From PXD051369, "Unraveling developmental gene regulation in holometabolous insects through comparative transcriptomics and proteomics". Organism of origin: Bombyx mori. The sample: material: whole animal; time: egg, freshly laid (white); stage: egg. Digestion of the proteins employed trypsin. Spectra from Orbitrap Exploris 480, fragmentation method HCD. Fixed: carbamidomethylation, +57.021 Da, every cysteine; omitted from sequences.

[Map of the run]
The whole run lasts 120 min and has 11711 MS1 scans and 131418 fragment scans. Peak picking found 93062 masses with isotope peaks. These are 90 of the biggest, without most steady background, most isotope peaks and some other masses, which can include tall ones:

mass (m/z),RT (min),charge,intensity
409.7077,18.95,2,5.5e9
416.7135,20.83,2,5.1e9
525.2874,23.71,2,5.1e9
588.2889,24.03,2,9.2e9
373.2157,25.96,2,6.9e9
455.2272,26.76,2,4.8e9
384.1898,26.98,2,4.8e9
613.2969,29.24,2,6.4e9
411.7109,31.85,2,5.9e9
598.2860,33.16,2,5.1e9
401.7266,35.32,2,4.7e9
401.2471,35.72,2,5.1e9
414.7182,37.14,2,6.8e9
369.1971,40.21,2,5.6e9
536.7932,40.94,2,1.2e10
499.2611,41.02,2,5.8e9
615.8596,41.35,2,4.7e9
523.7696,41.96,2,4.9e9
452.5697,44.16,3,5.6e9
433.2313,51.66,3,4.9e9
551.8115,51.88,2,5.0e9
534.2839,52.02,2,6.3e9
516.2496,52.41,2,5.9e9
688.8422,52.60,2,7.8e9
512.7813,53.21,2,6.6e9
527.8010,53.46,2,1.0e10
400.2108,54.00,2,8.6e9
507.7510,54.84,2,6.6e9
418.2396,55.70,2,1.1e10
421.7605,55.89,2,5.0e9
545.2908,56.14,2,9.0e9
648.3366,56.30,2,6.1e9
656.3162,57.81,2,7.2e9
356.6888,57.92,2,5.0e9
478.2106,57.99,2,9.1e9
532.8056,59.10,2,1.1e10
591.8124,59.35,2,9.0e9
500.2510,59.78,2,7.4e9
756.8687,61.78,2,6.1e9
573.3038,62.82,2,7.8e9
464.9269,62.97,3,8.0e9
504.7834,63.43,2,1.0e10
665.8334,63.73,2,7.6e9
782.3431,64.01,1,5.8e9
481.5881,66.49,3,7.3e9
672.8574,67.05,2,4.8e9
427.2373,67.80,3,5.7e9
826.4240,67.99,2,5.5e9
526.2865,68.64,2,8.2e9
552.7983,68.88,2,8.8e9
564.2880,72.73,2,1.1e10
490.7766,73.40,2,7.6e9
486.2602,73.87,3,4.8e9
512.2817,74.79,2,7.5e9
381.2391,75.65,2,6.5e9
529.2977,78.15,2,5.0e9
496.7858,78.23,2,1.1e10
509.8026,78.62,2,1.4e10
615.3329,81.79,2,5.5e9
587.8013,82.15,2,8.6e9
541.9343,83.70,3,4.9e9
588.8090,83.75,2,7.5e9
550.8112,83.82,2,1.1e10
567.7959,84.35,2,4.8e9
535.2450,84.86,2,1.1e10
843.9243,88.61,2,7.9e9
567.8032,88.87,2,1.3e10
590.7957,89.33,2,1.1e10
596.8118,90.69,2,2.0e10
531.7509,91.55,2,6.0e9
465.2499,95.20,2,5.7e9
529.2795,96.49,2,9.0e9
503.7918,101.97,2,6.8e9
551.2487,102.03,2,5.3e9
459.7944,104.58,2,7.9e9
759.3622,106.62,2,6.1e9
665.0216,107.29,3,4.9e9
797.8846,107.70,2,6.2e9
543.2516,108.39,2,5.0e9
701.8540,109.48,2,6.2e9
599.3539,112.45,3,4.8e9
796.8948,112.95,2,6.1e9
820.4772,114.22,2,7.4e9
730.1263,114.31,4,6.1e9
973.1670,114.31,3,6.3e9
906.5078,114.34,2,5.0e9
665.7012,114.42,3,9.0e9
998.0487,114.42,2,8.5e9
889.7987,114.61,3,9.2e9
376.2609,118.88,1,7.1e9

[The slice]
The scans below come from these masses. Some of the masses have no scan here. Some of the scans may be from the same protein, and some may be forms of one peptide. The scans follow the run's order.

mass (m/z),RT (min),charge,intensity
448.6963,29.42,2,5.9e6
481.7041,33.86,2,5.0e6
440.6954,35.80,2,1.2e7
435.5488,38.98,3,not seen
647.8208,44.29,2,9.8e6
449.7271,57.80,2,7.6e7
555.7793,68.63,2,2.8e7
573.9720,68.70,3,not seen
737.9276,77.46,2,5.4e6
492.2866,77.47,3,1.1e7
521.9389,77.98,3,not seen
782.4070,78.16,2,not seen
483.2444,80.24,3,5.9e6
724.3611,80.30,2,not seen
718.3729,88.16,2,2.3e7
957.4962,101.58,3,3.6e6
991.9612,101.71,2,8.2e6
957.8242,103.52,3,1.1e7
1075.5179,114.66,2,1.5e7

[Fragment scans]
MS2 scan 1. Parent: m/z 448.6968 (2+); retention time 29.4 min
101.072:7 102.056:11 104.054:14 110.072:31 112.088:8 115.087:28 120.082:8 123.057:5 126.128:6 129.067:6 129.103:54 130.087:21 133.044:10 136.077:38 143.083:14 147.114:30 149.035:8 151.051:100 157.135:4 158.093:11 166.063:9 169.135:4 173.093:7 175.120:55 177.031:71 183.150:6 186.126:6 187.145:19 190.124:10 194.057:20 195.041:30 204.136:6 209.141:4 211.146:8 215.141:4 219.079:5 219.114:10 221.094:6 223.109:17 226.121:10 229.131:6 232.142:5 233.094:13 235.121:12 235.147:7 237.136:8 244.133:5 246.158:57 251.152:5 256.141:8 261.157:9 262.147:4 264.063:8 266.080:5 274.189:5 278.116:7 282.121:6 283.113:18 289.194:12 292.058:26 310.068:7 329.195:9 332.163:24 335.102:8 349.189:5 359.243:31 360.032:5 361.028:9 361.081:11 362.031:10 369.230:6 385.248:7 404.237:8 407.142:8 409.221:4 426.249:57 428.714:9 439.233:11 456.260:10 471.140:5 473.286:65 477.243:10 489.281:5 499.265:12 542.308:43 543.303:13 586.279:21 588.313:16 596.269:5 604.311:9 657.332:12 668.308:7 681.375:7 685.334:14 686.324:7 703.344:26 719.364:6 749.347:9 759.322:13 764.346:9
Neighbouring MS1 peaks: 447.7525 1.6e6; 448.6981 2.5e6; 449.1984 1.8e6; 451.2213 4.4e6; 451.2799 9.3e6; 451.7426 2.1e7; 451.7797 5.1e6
Interpreted peaks:
y1+ +R: 175.120
y2+ +G: 232.142
y3+ +P: 329.195
y4+ +P: 426.249
y5+ +C: 586.279
y6+ +Y: 749.347
b3+ +M[+15.9949]YC: 471.140
y1-NH3+: 158.093
y4-NH3+: 409.221
b3-CH4SO+: 407.142
a2+: 283.113
imm(M): 104.054
imm(R-NH3): 112.088
imm(C(cam)): 133.044
imm(Y): 136.077
Peptide matches:
1. M[+15.9949]YCPPGR	fairly high
Source protein: Uncharacterized protein (A0A8R2M9B7)

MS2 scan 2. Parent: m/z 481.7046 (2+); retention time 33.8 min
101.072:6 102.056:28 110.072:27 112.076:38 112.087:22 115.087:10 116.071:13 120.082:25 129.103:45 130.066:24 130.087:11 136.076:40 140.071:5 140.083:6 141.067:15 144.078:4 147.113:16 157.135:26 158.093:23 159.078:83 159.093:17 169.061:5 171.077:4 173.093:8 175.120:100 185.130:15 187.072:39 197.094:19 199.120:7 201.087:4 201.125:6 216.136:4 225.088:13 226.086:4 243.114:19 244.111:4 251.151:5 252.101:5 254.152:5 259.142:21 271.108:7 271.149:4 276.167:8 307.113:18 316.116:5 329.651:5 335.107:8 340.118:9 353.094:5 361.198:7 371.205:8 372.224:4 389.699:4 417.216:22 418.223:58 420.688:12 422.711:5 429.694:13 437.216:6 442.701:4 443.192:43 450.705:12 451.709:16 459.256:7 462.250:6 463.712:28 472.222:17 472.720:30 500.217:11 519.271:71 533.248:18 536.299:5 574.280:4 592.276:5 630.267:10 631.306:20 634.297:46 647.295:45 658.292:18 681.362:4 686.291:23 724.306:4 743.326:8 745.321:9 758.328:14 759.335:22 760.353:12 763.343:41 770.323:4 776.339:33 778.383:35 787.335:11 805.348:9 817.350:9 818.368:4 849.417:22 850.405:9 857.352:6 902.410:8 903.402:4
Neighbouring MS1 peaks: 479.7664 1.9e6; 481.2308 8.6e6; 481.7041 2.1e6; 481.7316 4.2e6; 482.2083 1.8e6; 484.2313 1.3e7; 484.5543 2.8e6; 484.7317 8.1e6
Interpreted peaks:
y1+ +R: 175.120
y2+ +W: 361.198
y3+ +G: 418.223
y4+ +D: 533.248
y5+ +N: 647.295
y6+ +E: 776.339
b2+ +DA: 187.072
b3+ +E: 316.116
y1-NH3+: 158.093
y5-NH3+: 630.267
y6-H2O+: 758.328
b2-H2O+: 169.061
a2+: 159.078
imm(E): 102.056
imm(R-NH3): 112.087
imm(W): 159.093
Peptide matches:
1. DAENDGWR	high
Source protein: Uncharacterized protein (A0A8R2M9B7)

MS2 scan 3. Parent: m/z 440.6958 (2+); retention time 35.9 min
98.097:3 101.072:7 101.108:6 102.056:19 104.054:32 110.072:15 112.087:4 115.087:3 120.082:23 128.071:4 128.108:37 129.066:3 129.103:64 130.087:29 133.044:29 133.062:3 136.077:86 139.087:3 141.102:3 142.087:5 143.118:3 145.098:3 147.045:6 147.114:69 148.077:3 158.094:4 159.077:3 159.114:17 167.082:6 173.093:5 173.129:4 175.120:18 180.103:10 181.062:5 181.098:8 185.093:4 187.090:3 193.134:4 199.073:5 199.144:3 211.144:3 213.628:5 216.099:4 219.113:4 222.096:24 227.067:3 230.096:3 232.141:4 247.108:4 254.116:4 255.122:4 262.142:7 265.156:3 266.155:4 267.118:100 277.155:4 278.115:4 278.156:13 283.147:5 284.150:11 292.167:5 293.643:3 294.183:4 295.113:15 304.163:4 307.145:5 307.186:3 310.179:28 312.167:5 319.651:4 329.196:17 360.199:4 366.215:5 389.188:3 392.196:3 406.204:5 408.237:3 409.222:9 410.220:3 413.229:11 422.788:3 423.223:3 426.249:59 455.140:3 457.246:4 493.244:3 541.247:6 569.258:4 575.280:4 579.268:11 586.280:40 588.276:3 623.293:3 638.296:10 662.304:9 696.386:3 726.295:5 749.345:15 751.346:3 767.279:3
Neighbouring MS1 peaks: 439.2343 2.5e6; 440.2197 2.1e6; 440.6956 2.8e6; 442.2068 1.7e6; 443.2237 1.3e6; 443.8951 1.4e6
Compared with scan 1, this peptide measures about 16.00 Da lighter. The peaks in common include that scan's y1+, y2+, y3+, y4+, y5+ and y6+. Moved by the same mass: scan 1's b3+ to 455.140.
Interpreted peaks:
y1+ +R: 175.120
y2+ +G: 232.141
y3+ +P: 329.196
y4+ +P: 426.249
y4++: 213.628
y5+ +C: 586.280
y5++: 293.643
y6+ +Y: 749.345
b2+ +MY: 295.113
b3+ +C: 455.140
y1-NH3+: 158.094
y3-NH3+: 312.167
y4-H2O+: 408.237
y4-NH3+: 409.222
y5-NH3+: 569.258
a2+: 267.118
imm(M): 104.054
imm(R-NH3): 112.087
imm(C(cam)): 133.044
imm(Y): 136.077
Peptide matches:
1. MYCPPGR	high
Source protein: Uncharacterized protein (A0A8R2M9B7)

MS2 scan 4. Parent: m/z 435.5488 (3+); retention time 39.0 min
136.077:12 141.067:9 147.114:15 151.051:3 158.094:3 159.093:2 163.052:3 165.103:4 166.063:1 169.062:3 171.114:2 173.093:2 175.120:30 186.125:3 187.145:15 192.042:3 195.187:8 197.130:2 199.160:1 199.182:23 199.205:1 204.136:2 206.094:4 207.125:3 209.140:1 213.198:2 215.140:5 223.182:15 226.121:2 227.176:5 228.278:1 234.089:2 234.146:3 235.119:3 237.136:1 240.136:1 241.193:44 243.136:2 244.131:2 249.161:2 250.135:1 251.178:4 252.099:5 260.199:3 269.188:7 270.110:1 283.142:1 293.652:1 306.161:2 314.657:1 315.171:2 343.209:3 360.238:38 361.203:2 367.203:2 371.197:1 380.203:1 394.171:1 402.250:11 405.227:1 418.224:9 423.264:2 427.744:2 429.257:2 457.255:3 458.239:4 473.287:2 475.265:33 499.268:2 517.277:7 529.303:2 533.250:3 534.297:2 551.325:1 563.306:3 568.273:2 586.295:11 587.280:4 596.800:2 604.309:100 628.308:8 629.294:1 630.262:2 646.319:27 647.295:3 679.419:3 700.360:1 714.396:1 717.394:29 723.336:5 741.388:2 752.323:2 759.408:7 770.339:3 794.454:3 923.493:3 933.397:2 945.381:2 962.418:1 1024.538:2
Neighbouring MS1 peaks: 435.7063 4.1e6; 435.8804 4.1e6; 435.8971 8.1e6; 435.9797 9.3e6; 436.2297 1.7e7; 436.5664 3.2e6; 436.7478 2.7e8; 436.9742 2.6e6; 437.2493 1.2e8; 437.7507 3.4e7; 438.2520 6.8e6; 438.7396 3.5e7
Against scan 2, the neutral mass is about 342.23 Da heavier. The peaks in common include scan 2's y1+, y2+, y3+, y4+ and y5+. Shifted by that mass: scan 2's b2+ to 529.303 (b5+ here).
Interpreted peaks:
y1+ +R: 175.120
y2+ +W: 361.203
y3+ +G: 418.224
y4+ +D: 533.250
y5+ +N: 647.295
y8+ +DAE: 962.418
b2+ +TI: 215.140
b5+ +KDA: 529.303
y1-NH3+: 158.094
y5-H2O+: 629.294
y5-NH3+: 630.262
y8-NH3+: 945.381
b2-H2O+: 197.130
a2+: 187.145
imm(W): 159.093
Peptide matches:
1. TIKDAENDGWR	fairly high
Source protein: Uncharacterized protein (A0A8R2M9B7)

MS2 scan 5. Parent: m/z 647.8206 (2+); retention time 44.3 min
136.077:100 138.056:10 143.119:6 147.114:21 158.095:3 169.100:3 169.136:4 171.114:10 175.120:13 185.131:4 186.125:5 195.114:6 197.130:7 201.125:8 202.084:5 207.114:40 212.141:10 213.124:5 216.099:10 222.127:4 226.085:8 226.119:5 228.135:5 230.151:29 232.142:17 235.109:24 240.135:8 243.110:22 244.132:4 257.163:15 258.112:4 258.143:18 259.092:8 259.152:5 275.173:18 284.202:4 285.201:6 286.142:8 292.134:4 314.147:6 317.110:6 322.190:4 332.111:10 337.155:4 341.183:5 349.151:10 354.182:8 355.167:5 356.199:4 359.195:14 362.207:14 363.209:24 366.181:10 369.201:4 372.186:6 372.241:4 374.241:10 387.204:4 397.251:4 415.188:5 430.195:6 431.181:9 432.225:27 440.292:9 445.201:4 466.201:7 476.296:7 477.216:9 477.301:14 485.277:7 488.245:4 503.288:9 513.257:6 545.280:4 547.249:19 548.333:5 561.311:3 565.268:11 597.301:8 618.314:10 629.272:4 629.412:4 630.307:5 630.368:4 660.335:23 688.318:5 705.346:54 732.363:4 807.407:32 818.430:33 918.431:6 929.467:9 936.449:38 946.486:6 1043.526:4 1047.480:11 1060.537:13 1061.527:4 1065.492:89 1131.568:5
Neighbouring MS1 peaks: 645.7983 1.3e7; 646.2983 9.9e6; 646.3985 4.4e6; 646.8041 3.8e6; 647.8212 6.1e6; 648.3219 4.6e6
Interpreted peaks:
y1+ +K: 147.114
y2+ +Q: 275.173
y3+ +V: 374.241
y4+ +E: 503.288
y5+ +D: 618.314
y6+ +S: 705.346
y7+ +I: 818.430
y8+ +Q: 946.486
y9+ +N: 1060.537
y10+ +A: 1131.568
b2+ +YA: 235.109
b3+ +N: 349.151
b4+ +Q: 477.216
y2-H2O+: 257.163
y2-NH3+: 258.143
y4-H2O+: 485.277
y6-NH3+: 688.318
y8-NH3+: 929.467
a2+: 207.114
int ANQ: 314.147
int SDE: 332.111
int SDEV: 431.181
imm(Y): 136.077
Peptide matches:
1. YANQISDEVQK	high
Source protein: Uncharacterized protein (A0A8R2M9B7)
Likely also present: TKEEFIDAEGR [z=2] - y1+ 175.120, b2+ 230.151, y2+ 232.142, b3+ 359.195, y4+ 432.225, y5+ 547.249, y6+ 660.335, y7+ 807.407, y8+ 936.449, y9+ 1065.492

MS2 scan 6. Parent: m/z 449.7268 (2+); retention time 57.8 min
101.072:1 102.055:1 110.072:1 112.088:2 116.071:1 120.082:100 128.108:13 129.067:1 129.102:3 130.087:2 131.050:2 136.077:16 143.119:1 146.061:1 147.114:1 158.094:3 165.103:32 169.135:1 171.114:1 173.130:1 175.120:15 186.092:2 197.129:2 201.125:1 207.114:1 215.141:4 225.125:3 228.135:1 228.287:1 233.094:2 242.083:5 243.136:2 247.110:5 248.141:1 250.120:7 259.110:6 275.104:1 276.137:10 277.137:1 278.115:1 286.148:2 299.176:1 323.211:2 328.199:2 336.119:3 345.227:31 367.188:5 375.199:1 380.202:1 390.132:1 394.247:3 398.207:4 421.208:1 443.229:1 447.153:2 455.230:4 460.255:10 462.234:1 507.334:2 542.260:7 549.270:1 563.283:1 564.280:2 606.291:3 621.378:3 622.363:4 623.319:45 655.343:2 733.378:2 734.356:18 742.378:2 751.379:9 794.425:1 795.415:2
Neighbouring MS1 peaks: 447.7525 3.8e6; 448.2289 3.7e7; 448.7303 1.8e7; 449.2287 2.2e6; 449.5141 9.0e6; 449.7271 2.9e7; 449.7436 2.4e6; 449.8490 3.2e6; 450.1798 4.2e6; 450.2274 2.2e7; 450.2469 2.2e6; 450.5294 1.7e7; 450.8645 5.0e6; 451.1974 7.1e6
Interpreted peaks:
y1+ +R: 175.120
y3+ +GL: 345.227
y4+ +D: 460.255
y5+ +Y: 623.319
y6+ +Q: 751.379
b2+ +FQ: 276.137
y1-NH3+: 158.094
y3-NH3+: 328.199
y4-NH3+: 443.229
y5-NH3+: 606.291
y6-NH3+: 734.356
y6-H2O++: 367.188
b2-NH3+: 259.110
a2+: 248.141
int GL-CO: 143.119
int GL: 171.114
int YDG: 336.119
imm(Q): 101.072
imm(R-NH3): 112.088
imm(F): 120.082
imm(Y): 136.077
Peptide matches:
1. FQYDGLR	fairly high
Source protein: Uncharacterized protein (A0A8R2M9B7)

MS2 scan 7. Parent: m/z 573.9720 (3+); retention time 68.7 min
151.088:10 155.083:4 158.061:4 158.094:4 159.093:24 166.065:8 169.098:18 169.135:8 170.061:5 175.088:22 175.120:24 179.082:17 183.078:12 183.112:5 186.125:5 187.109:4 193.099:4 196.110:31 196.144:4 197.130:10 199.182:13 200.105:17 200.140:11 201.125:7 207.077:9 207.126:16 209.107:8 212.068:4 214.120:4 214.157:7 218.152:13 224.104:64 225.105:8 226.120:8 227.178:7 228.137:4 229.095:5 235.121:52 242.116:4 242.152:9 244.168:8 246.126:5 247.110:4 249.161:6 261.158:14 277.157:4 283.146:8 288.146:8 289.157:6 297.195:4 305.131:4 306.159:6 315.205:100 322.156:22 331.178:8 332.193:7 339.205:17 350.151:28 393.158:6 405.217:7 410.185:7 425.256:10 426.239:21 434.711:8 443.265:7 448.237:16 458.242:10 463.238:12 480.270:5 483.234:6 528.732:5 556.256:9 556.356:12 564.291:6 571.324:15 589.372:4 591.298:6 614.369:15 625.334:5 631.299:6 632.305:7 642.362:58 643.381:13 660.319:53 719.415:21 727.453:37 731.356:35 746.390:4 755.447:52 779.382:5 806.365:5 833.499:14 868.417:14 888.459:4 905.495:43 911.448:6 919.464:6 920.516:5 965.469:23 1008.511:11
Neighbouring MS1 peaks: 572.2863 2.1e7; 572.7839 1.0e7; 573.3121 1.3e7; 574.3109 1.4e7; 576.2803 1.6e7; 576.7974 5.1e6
Interpreted peaks:
y1+ +R: 175.120
y3+ +CL: 448.237
y5+ +PD: 660.319
y6+ +A: 731.356
y7+ +H: 868.417
y7++: 434.711
y8+ +P: 965.469
y8++: 483.234
b4+: 458.242
b5+ +L: 571.324
b6+ +A: 642.362
b7+ +I: 755.447
y1-NH3+: 158.094
b5-H2O++: 277.157
b6-NH3+: 625.334
a6+: 614.369
a7+: 727.453
int PHA: 306.159
Peptide matches:
1. RATELAIPHAPDCLR	high
Source protein: Uncharacterized protein (A0A8R2M9B7)

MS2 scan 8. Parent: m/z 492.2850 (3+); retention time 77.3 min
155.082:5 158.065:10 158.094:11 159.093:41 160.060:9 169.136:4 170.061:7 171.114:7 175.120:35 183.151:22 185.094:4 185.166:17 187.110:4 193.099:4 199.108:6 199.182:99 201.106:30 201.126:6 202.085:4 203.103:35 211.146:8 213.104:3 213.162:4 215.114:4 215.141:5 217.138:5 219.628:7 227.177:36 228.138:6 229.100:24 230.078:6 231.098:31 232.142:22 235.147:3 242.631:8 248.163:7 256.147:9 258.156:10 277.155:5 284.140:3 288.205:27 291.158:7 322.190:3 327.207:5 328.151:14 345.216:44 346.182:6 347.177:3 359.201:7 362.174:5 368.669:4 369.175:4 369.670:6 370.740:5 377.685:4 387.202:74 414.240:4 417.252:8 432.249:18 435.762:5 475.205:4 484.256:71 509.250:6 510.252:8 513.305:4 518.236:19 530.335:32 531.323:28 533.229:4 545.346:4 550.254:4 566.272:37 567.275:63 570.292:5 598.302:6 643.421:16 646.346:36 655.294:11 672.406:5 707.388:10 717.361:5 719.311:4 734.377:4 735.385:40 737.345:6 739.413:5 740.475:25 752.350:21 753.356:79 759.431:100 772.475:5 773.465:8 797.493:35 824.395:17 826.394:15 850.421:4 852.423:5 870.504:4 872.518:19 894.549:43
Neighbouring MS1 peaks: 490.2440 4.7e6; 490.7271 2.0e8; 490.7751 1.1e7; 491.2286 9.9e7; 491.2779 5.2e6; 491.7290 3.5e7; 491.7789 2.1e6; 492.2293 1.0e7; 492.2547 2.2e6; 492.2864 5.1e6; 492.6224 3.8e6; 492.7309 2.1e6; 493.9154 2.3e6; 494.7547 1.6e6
Interpreted peaks:
y1+ +R: 175.120
y2+ +L: 288.205
y3+ +E: 417.252
y4+ +L: 530.335
y5+ +I: 643.421
y6+ +P: 740.475
y6++: 370.740
y7+ +G: 797.493
y8+ +P: 894.549
b2+ +RT: 258.156
b3+ +E: 387.202
b4+ +P: 484.256
b4++: 242.631
b5++ +P: 291.158
b7+ +PG: 735.385
y1-NH3+: 158.094
y4-NH3+: 513.305
a7+: 707.388
int TEP: 328.151
Peptide matches:
1. RTEPPPGPILELR	high
Source protein: Uncharacterized protein (A0A8R2M9B7)

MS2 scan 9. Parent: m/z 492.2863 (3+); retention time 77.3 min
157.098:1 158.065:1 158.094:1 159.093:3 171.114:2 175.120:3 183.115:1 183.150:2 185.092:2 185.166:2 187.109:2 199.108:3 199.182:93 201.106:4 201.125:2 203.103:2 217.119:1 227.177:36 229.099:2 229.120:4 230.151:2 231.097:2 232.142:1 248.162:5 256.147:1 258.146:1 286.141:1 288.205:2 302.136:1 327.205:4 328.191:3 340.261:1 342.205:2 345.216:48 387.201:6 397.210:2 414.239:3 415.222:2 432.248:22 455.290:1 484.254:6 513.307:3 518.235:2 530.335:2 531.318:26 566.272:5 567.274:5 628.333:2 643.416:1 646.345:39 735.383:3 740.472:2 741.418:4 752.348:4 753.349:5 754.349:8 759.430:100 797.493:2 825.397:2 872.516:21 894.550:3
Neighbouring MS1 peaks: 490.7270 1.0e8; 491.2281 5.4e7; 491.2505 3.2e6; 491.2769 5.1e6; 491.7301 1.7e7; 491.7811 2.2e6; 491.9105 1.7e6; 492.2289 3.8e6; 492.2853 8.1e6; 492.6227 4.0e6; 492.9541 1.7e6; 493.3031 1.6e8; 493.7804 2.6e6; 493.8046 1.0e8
Same precursor as scan 8 and at about the same time. Recurring here: scan 8's b7+, y1+, y2+, y4+, y5+, y6+, y7+ and y8+.
Interpreted peaks:
y1+ +R: 175.120
y2+ +L: 288.205
y4+ +LE: 530.335
y5+ +I: 643.416
y6+ +P: 740.472
y7+ +G: 797.493
y8+ +P: 894.550
b3+ +RTE: 387.201
b4+ +P: 484.254
b7+ +PPG: 735.383
y1-NH3+: 158.094
y4-NH3+: 513.307
Peptide matches:
1. RTEPPPGPILELR	fairly high
Source protein: Uncharacterized protein (A0A8R2M9B7)

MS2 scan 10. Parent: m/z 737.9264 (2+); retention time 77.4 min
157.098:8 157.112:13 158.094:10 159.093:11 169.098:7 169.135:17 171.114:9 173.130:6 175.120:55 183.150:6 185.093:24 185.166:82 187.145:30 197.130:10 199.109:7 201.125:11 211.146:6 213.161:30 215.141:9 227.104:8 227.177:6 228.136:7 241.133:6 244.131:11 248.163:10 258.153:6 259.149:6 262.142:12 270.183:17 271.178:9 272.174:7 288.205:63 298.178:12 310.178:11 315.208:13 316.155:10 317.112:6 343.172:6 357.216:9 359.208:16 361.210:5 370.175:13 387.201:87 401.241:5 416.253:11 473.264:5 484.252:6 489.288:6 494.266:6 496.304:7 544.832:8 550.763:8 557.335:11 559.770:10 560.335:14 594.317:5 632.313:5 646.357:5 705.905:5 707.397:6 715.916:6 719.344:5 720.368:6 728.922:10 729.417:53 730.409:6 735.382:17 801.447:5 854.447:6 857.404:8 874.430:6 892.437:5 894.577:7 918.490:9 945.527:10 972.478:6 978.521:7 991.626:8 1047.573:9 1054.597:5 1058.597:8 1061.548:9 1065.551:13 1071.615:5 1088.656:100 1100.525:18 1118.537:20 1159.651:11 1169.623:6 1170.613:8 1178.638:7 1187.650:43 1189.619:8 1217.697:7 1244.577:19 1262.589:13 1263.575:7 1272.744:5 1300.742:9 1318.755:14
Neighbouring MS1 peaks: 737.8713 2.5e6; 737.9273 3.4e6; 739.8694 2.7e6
The same neutral mass as scan 9, at another charge and at about the same time. Recurring here: that scan's b3+, b4+, b7+, y1+ and y2+.
Interpreted peaks:
y1+ +R: 175.120
y2+ +L: 288.205
y9++: 496.304
y10+ +P: 1088.656
y10++: 544.832
y11+ +E: 1217.697
y12+ +T: 1318.755
b3+ +RTE: 387.201
b4+ +P: 484.252
b7+ +PPG: 735.382
b9+ +PI: 945.527
b9++: 473.264
b10+ +L: 1058.597
b11+ +E: 1187.650
b12+ +L: 1300.742
y1-NH3+: 158.094
y2-NH3+: 271.178
y10-NH3+: 1071.615
b2-NH3+: 241.133
b3-NH3+: 370.175
b11-NH3+: 1170.613
a3+: 359.208
a11+: 1159.651
a12+: 1272.744
prec-H2O++: 728.922
prec-NH3++: 729.417
int PI-CO: 183.150
int EP-CO: 199.109
int PI: 211.146
int EP: 227.104
int IL: 227.177
Peptide matches:
1. RTEPPPGPILELR	high
Source protein: Uncharacterized protein (A0A8R2M9B7)

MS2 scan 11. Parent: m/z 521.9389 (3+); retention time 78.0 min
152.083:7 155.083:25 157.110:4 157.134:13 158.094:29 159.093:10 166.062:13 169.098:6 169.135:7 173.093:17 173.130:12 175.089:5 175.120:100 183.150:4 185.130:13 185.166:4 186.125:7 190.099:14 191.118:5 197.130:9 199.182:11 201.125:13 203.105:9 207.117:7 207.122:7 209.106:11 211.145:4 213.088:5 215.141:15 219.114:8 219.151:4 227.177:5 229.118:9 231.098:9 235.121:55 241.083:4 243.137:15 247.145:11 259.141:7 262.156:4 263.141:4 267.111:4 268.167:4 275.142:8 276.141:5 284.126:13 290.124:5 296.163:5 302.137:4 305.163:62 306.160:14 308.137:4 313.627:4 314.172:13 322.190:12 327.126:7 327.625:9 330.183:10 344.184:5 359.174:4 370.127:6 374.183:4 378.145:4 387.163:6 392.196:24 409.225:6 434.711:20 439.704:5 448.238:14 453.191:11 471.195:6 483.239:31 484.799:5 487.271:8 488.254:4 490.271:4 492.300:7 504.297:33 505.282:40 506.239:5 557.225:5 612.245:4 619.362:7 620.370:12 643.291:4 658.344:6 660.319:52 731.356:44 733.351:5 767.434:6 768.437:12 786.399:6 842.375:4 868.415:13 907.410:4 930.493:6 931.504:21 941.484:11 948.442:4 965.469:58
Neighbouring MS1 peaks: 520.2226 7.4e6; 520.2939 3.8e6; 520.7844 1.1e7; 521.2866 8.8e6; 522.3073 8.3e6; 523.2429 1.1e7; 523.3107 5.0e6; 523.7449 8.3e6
Against scan 7, this peptide measures about 156.10 Da lighter. Shared peaks include that scan's y1+, y3+, y5+, y6+, y7+, y7++, y8+ and y8++. Shifted by that mass: that scan's b4+ to 302.137 (b3+ here).
Interpreted peaks:
y1+ +R: 175.120
y3+ +CL: 448.238
y5+ +PD: 660.319
y6+ +A: 731.356
y7+ +H: 868.415
y7++: 434.711
y8+ +P: 965.469
y8++: 483.239
b2+ +AT: 173.093
b3+ +E: 302.137
y1-H2O+: 157.110
y1-NH3+: 158.094
y5-NH3+: 643.291
y8-NH3+: 948.442
b2-H2O+: 155.083
b3-H2O+: 284.126
int ELA-H2O: 296.163
int PHA: 306.160
int ELA: 314.172
int TEL: 344.184
Peptide matches:
1. ATELAIPHAPDCLR	high
Source protein: Uncharacterized protein (A0A8R2M9B7)

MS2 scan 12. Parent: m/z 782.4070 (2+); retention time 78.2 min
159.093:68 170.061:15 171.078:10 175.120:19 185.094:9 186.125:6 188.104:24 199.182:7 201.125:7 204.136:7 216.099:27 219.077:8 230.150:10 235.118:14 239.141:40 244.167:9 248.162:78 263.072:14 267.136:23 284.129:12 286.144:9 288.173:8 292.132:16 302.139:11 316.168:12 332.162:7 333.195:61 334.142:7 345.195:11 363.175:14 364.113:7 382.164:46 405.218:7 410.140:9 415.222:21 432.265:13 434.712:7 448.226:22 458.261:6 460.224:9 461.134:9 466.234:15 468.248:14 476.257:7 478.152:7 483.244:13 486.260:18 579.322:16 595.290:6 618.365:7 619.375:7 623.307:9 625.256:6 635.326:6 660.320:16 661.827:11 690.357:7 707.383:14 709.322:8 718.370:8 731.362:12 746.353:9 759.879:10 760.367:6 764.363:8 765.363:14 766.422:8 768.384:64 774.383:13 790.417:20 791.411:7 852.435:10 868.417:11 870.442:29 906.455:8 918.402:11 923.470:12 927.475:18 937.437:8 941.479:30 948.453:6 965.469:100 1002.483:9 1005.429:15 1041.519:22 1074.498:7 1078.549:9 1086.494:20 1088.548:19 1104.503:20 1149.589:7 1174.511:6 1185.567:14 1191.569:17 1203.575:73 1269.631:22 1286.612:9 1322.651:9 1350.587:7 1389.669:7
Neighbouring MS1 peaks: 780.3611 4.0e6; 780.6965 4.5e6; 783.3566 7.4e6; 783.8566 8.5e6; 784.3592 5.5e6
The same neutral mass as scan 11, in a different charge state and at about the same time. The peaks in common include scan 11's b3+, y1+, y5+, y6+, y7+, y7++, y8+ and y8++.
Interpreted peaks:
y1+ +R: 175.120
y5+: 660.320
y6+ +A: 731.362
y7+ +H: 868.417
y7++: 434.712
y8+ +P: 965.469
y8++: 483.244
y9+ +I: 1078.549
y10+ +A: 1149.589
b3+ +ATE: 302.139
b4+ +L: 415.222
b5+ +A: 486.260
y8-NH3+: 948.453
b3-H2O+: 284.129
b5-H2O+: 468.248
a5+: 458.261
Peptide matches:
1. ATELAIPHAPDCLR	high
Source protein: Uncharacterized protein (A0A8R2M9B7)

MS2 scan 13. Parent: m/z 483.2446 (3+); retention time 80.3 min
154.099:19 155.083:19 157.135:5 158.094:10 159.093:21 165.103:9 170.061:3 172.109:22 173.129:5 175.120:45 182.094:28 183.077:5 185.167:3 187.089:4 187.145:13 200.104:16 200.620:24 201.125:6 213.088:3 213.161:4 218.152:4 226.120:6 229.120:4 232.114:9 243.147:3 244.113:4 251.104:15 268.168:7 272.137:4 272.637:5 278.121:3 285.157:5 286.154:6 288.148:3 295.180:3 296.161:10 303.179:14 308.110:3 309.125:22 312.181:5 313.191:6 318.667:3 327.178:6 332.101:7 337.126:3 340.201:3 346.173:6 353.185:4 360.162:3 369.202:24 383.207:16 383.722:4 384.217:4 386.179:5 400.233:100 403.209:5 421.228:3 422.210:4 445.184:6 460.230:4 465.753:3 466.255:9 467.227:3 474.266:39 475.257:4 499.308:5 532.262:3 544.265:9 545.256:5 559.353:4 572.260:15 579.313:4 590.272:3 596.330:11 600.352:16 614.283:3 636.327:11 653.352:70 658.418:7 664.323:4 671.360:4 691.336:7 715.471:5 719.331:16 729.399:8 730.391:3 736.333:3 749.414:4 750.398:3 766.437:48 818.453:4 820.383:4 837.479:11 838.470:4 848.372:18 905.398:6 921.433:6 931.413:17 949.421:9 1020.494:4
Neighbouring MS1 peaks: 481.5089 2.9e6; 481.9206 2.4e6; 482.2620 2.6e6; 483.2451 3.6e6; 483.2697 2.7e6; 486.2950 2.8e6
Interpreted peaks:
y1+ +R: 175.120
y3+ +GA: 303.179
y4+ +P: 400.233
y4++: 200.620
y6+ +TV: 600.352
y7+ +E: 729.399
b2+ +DR: 272.137
b3+ +N: 386.179
b4+ +W: 572.260
b5+ +F: 719.331
b6+ +E: 848.372
b7+ +T: 949.421
y1-NH3+: 158.094
y3-NH3+: 286.154
y4-NH3+: 383.207
b4-NH3++: 278.121
b7-H2O+: 931.413
a4+: 544.265
a5+: 691.336
a6+: 820.383
a7+: 921.433
int PGA: 226.120
imm(W): 159.093
Peptide matches:
1. DRNWFETVPGAR	high
Source protein: Uncharacterized protein (A0A8R2M9B7)

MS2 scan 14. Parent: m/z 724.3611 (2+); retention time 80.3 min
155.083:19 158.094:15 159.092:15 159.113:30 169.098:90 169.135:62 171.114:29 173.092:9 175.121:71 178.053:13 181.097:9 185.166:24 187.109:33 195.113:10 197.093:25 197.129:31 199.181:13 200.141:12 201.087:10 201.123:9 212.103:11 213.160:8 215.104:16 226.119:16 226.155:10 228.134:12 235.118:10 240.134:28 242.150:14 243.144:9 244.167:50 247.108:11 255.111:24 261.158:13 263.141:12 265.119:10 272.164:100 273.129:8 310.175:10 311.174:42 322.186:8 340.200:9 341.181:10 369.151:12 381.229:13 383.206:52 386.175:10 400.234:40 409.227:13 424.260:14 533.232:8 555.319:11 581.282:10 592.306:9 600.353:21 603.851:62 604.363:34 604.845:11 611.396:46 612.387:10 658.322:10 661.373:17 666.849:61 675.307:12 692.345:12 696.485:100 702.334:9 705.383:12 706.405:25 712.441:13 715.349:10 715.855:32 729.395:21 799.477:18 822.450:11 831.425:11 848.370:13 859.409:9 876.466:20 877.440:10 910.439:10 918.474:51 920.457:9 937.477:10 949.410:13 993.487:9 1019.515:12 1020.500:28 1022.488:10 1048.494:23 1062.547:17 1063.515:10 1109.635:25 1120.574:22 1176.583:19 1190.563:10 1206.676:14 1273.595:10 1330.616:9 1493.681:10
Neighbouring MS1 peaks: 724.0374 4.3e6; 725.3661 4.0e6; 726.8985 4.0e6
Same neutral mass as scan 13, in a different charge state and at about the same time. Shared peaks include scan 13's b3+, b6+, b7+, y1+, y4+, y6+ and y7+.
Interpreted peaks:
y1+ +R: 175.121
y4+ +PGA: 400.234
y6+ +TV: 600.353
y7+ +E: 729.395
y8+ +F: 876.466
y9+ +W: 1062.547
y10+ +N: 1176.583
y11++ +R: 666.849
b3+ +DRN: 386.175
b6+ +WFE: 848.370
b7+ +T: 949.410
b8+ +V: 1048.494
b11+ +PGA: 1273.595
y1-NH3+: 158.094
y4-NH3+: 383.206
b2-NH3+: 255.111
b3-NH3+: 369.151
a8+: 1020.500
prec-H2O++: 715.349
prec-NH3++: 715.855
int PGA: 226.119
imm(W): 159.092
Peptide matches:
1. DRNWFETVPGAR	high
Source protein: Uncharacterized protein (A0A8R2M9B7)

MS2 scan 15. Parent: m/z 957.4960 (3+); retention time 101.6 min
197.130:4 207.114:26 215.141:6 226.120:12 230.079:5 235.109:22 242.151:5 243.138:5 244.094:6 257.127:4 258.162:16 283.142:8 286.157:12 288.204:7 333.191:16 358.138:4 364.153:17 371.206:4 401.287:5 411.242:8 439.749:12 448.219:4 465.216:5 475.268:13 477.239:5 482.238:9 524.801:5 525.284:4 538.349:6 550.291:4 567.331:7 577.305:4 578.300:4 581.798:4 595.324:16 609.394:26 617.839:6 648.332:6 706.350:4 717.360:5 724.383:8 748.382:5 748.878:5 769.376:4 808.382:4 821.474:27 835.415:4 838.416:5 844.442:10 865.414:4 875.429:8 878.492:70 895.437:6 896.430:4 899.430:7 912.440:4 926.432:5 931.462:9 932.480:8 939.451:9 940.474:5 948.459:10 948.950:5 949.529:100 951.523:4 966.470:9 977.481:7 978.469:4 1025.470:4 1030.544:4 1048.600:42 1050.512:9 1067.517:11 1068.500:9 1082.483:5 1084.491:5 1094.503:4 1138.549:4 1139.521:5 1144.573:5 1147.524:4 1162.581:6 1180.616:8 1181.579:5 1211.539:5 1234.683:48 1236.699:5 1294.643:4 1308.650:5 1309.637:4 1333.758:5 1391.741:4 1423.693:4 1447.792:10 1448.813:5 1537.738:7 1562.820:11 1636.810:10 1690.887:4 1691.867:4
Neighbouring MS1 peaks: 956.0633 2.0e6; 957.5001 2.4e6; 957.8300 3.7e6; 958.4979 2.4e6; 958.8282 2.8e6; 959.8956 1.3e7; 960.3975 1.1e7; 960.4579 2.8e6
Interpreted peaks:
y2+ +LR: 288.204
y3+ +L: 401.287
y4+ +H: 538.349
y5+ +A: 609.394
y7+ +PD: 821.474
y7++: 411.242
y8+ +G: 878.492
y8++: 439.749
y9+ +A: 949.529
y9++: 475.268
y10+ +V: 1048.600
y10++: 524.801
y11+ +W: 1234.683
y11++: 617.839
y12+ +V: 1333.758
y14+ +GG: 1447.792
y14++: 724.383
y15+ +D: 1562.820
y16+ +Q: 1690.887
b4+: 257.127
b6+ +PQ: 482.238
b7+ +I: 595.324
b9+ +EN: 838.416
b10+ +G: 895.437
b11+ +A: 966.470
b12+ +T: 1067.517
b13+ +L: 1180.616
b14+ +Q: 1308.650
b15+ +D: 1423.693
b17+ +GG: 1537.738
b18+ +V: 1636.810
b6-NH3+: 465.216
b7-H2O+: 577.305
b7-NH3+: 578.300
b8-H2O+: 706.350
b11-H2O+: 948.459
b12-NH3+: 1050.512
b13-H2O+: 1162.581
a7+: 567.331
int TL-H2O: 197.130
int TL: 215.141
int PQ: 226.120
int DGG: 230.079
int QI: 242.151
int IE: 243.138
int EN: 244.094
int VW-CO: 258.162
int GPQ: 283.142
int VW: 286.157
int QDGG: 358.138
Peptide matches:
1. AGAGPQIENGATLQDGGVWVAGPDAHLLR	high
Source protein: Uncharacterized protein (A0A8R2M9B7)

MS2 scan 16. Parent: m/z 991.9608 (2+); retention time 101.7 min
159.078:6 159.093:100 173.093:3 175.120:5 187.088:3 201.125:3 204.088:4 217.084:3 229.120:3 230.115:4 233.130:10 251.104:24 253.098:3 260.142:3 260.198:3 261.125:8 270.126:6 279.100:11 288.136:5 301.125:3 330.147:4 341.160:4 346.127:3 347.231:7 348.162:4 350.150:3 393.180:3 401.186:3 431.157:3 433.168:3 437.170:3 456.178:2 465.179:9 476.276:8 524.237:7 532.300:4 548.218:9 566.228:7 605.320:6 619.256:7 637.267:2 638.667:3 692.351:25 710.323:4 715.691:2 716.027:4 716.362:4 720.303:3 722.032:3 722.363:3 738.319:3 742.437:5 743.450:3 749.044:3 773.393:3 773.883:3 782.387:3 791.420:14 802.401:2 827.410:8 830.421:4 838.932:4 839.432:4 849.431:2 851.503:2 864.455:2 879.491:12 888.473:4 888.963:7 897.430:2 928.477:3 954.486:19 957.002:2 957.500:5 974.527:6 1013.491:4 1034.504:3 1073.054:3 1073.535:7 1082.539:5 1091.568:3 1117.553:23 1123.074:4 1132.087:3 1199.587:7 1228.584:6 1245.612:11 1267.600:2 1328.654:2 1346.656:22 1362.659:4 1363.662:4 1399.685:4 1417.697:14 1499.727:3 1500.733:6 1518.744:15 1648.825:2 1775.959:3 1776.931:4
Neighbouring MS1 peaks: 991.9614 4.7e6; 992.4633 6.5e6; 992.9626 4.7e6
Interpreted peaks:
y2+ +LK: 260.198
y3+ +S: 347.231
y4+ +E: 476.276
y5+ +E: 605.320
y6+ +S: 692.351
y7+ +V: 791.420
y8+ +Y: 954.486
y9+ +Y: 1117.553
y10+ +Q: 1245.612
y11+ +T: 1346.656
y12+ +A: 1417.697
y13+ +T: 1518.744
b2+ +DY: 279.100
b3+ +W: 465.179
b4+ +T: 566.228
b5+ +A: 637.267
b6+ +T: 738.319
y10-NH3+: 1228.584
y11-H2O+: 1328.654
y12-H2O+: 1399.685
y13-H2O+: 1500.733
b4-H2O+: 548.218
b5-H2O+: 619.256
b6-H2O+: 720.303
a2+: 251.104
a6+: 710.323
int TA: 173.093
int SL: 201.125
int SE: 217.084
int TQ: 230.115
int WT-CO: 260.142
int WT-H2O: 270.126
int WT: 288.136
int SEE: 346.127
int YW: 350.150
int TQY: 393.180
imm(W): 159.093
Peptide matches:
1. DYWTATQYYVSEESLK	high
Source protein: Uncharacterized protein (A0A8R2M9B7)

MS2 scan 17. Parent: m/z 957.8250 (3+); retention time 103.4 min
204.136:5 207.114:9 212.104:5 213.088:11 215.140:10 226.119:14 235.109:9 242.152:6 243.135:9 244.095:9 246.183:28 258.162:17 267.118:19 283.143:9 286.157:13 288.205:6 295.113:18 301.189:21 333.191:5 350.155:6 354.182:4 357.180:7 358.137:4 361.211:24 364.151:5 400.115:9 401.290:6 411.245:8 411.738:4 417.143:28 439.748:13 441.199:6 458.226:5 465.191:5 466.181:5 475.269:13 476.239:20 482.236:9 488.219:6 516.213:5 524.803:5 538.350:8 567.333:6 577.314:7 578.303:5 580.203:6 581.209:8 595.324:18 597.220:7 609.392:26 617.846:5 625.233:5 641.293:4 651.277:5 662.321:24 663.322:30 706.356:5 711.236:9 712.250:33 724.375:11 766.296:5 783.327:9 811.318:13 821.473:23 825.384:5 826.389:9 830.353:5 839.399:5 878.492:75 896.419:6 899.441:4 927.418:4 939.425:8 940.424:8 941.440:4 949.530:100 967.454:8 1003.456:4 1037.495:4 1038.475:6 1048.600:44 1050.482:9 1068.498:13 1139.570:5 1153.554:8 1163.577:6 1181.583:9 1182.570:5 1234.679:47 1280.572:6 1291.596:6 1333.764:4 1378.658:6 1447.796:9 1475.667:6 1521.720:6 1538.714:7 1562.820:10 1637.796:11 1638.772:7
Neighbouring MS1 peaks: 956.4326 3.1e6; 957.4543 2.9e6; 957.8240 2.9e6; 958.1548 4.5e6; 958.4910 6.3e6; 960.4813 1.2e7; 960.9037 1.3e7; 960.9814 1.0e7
Against scan 15, the neutral mass is about 0.99 Da heavier. Shared peaks include scan 15's y9++, y10+, y10++, y11+, y11++, y12+, y14+ and y15+. Shifted by that mass: that scan's b9+ to 839.399, b10+ to 896.419, b11+ to 967.454, b12+ to 1068.498, b13+ to 1181.583.
Interpreted peaks:
y2+ +LR: 288.205
y3+ +L: 401.290
y4+ +H: 538.350
y5+ +A: 609.392
y7+ +PD: 821.473
y8+ +G: 878.492
y8++: 439.748
y9+ +A: 949.530
y9++: 475.269
y10+ +V: 1048.600
y10++: 524.803
y11+ +W: 1234.679
y11++: 617.846
y12+ +V: 1333.764
y14+ +GG: 1447.796
y15+ +D: 1562.820
b5+: 354.182
b6+ +Q: 482.236
b7+ +I: 595.324
b8+ +E: 724.375
b9+ +N[+0.9840]: 839.399
b10+ +G: 896.419
b11+ +A: 967.454
b12+ +T: 1068.498
b13+ +L: 1181.583
b17+: 1538.714
b18+ +V: 1637.796
b7-H2O+: 577.314
b7-NH3+: 578.303
b8-H2O+: 706.356
b12-H2O+: 1050.482
b13-H2O+: 1163.577
a7+: 567.333
int PD: 213.088
int TL: 215.140
int PQ: 226.119
int QI: 242.152
int IE: 243.135
int QD: 244.095
int VW-CO: 258.162
int GPQ: 283.143
int VW: 286.157
int LQD: 357.180
int QDGG: 358.137
int TLQD: 458.226
Peptide matches:
1. AGAGPQIEN[+0.9840]GATLQDGGVWVAGPDAHLLR	high
Source protein: Uncharacterized protein (A0A8R2M9B7)

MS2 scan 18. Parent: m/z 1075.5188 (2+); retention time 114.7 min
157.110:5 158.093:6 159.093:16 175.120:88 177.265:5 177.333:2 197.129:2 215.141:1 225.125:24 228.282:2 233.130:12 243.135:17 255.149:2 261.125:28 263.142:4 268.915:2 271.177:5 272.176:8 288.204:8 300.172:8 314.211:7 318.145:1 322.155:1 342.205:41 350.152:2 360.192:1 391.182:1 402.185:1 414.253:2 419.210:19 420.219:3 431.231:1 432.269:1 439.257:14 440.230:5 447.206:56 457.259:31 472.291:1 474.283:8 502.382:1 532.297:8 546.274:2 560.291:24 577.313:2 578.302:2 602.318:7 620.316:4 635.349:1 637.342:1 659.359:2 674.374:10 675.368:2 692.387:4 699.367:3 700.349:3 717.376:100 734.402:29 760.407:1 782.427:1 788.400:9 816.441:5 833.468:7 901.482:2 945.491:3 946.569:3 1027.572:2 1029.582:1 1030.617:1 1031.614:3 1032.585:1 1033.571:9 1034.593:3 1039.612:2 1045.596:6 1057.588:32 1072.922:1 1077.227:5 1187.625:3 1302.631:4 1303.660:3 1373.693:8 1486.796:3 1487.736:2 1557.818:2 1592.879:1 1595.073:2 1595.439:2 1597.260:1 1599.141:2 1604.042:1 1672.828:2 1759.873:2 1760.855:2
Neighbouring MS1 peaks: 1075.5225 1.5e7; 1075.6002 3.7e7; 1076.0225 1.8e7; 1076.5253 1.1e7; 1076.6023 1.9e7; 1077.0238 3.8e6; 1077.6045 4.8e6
Interpreted peaks:
y1+ +R: 175.120
y2+ +P: 272.176
y4+ +SI: 472.291
y5+ +Y: 635.349
y6+ +F: 782.427
y7+ +Y: 945.491
y9+ +IE: 1187.625
y10+ +D: 1302.631
y11+ +A: 1373.693
y12+ +L: 1486.796
y13+ +A: 1557.818
y14+ +D: 1672.828
y15+ +S: 1759.873
b3+ +FGW: 391.182
y1-H2O+: 157.110
y1-NH3+: 158.093
y2-NH3+: 255.149
imm(W): 159.093
Peptide matches:
1. FGWSDALADIEYFYSIPR	high
Source protein: Uncharacterized protein (A0A8R2M9B7)

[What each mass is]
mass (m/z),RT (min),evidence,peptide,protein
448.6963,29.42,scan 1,M[+15.9949]YCPPGR,Uncharacterized protein (A0A8R2M9B7)
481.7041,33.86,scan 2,DAENDGWR,Uncharacterized protein (A0A8R2M9B7)
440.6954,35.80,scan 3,MYCPPGR,Uncharacterized protein (A0A8R2M9B7)
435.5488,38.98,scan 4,TIKDAENDGWR,Uncharacterized protein (A0A8R2M9B7)
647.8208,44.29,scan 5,YANQISDEVQK,Uncharacterized protein (A0A8R2M9B7)
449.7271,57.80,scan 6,FQYDGLR,Uncharacterized protein (A0A8R2M9B7)
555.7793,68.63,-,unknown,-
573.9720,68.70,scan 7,RATELAIPHAPDCLR,Uncharacterized protein (A0A8R2M9B7)
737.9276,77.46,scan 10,RTEPPPGPILELR,Uncharacterized protein (A0A8R2M9B7)
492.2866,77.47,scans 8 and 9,RTEPPPGPILELR,Uncharacterized protein (A0A8R2M9B7)
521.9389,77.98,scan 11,ATELAIPHAPDCLR,Uncharacterized protein (A0A8R2M9B7)
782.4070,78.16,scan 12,ATELAIPHAPDCLR,Uncharacterized protein (A0A8R2M9B7)
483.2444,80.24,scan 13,DRNWFETVPGAR,Uncharacterized protein (A0A8R2M9B7)
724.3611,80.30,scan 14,DRNWFETVPGAR,Uncharacterized protein (A0A8R2M9B7)
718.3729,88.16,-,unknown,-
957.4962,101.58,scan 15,AGAGPQIENGATLQDGGVWVAGPDAHLLR,Uncharacterized protein (A0A8R2M9B7)
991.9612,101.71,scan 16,DYWTATQYYVSEESLK,Uncharacterized protein (A0A8R2M9B7)
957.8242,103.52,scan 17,AGAGPQIEN[+0.9840]GATLQDGGVWVAGPDAHLLR,Uncharacterized protein (A0A8R2M9B7)
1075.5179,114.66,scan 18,FGWSDALADIEYFYSIPR,Uncharacterized protein (A0A8R2M9B7)

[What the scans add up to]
- Scans 1, 2, 3, 4, 5, 6, 7, 8, 9, 10, 11, 12, 13, 14, 15, 16, 17 and 18: 12 peptides of Uncharacterized protein (A0A8R2M9B7). These scans cover residues 28-34, 37-85, 135-179, 248-274 and 320-330 of its 334 residues.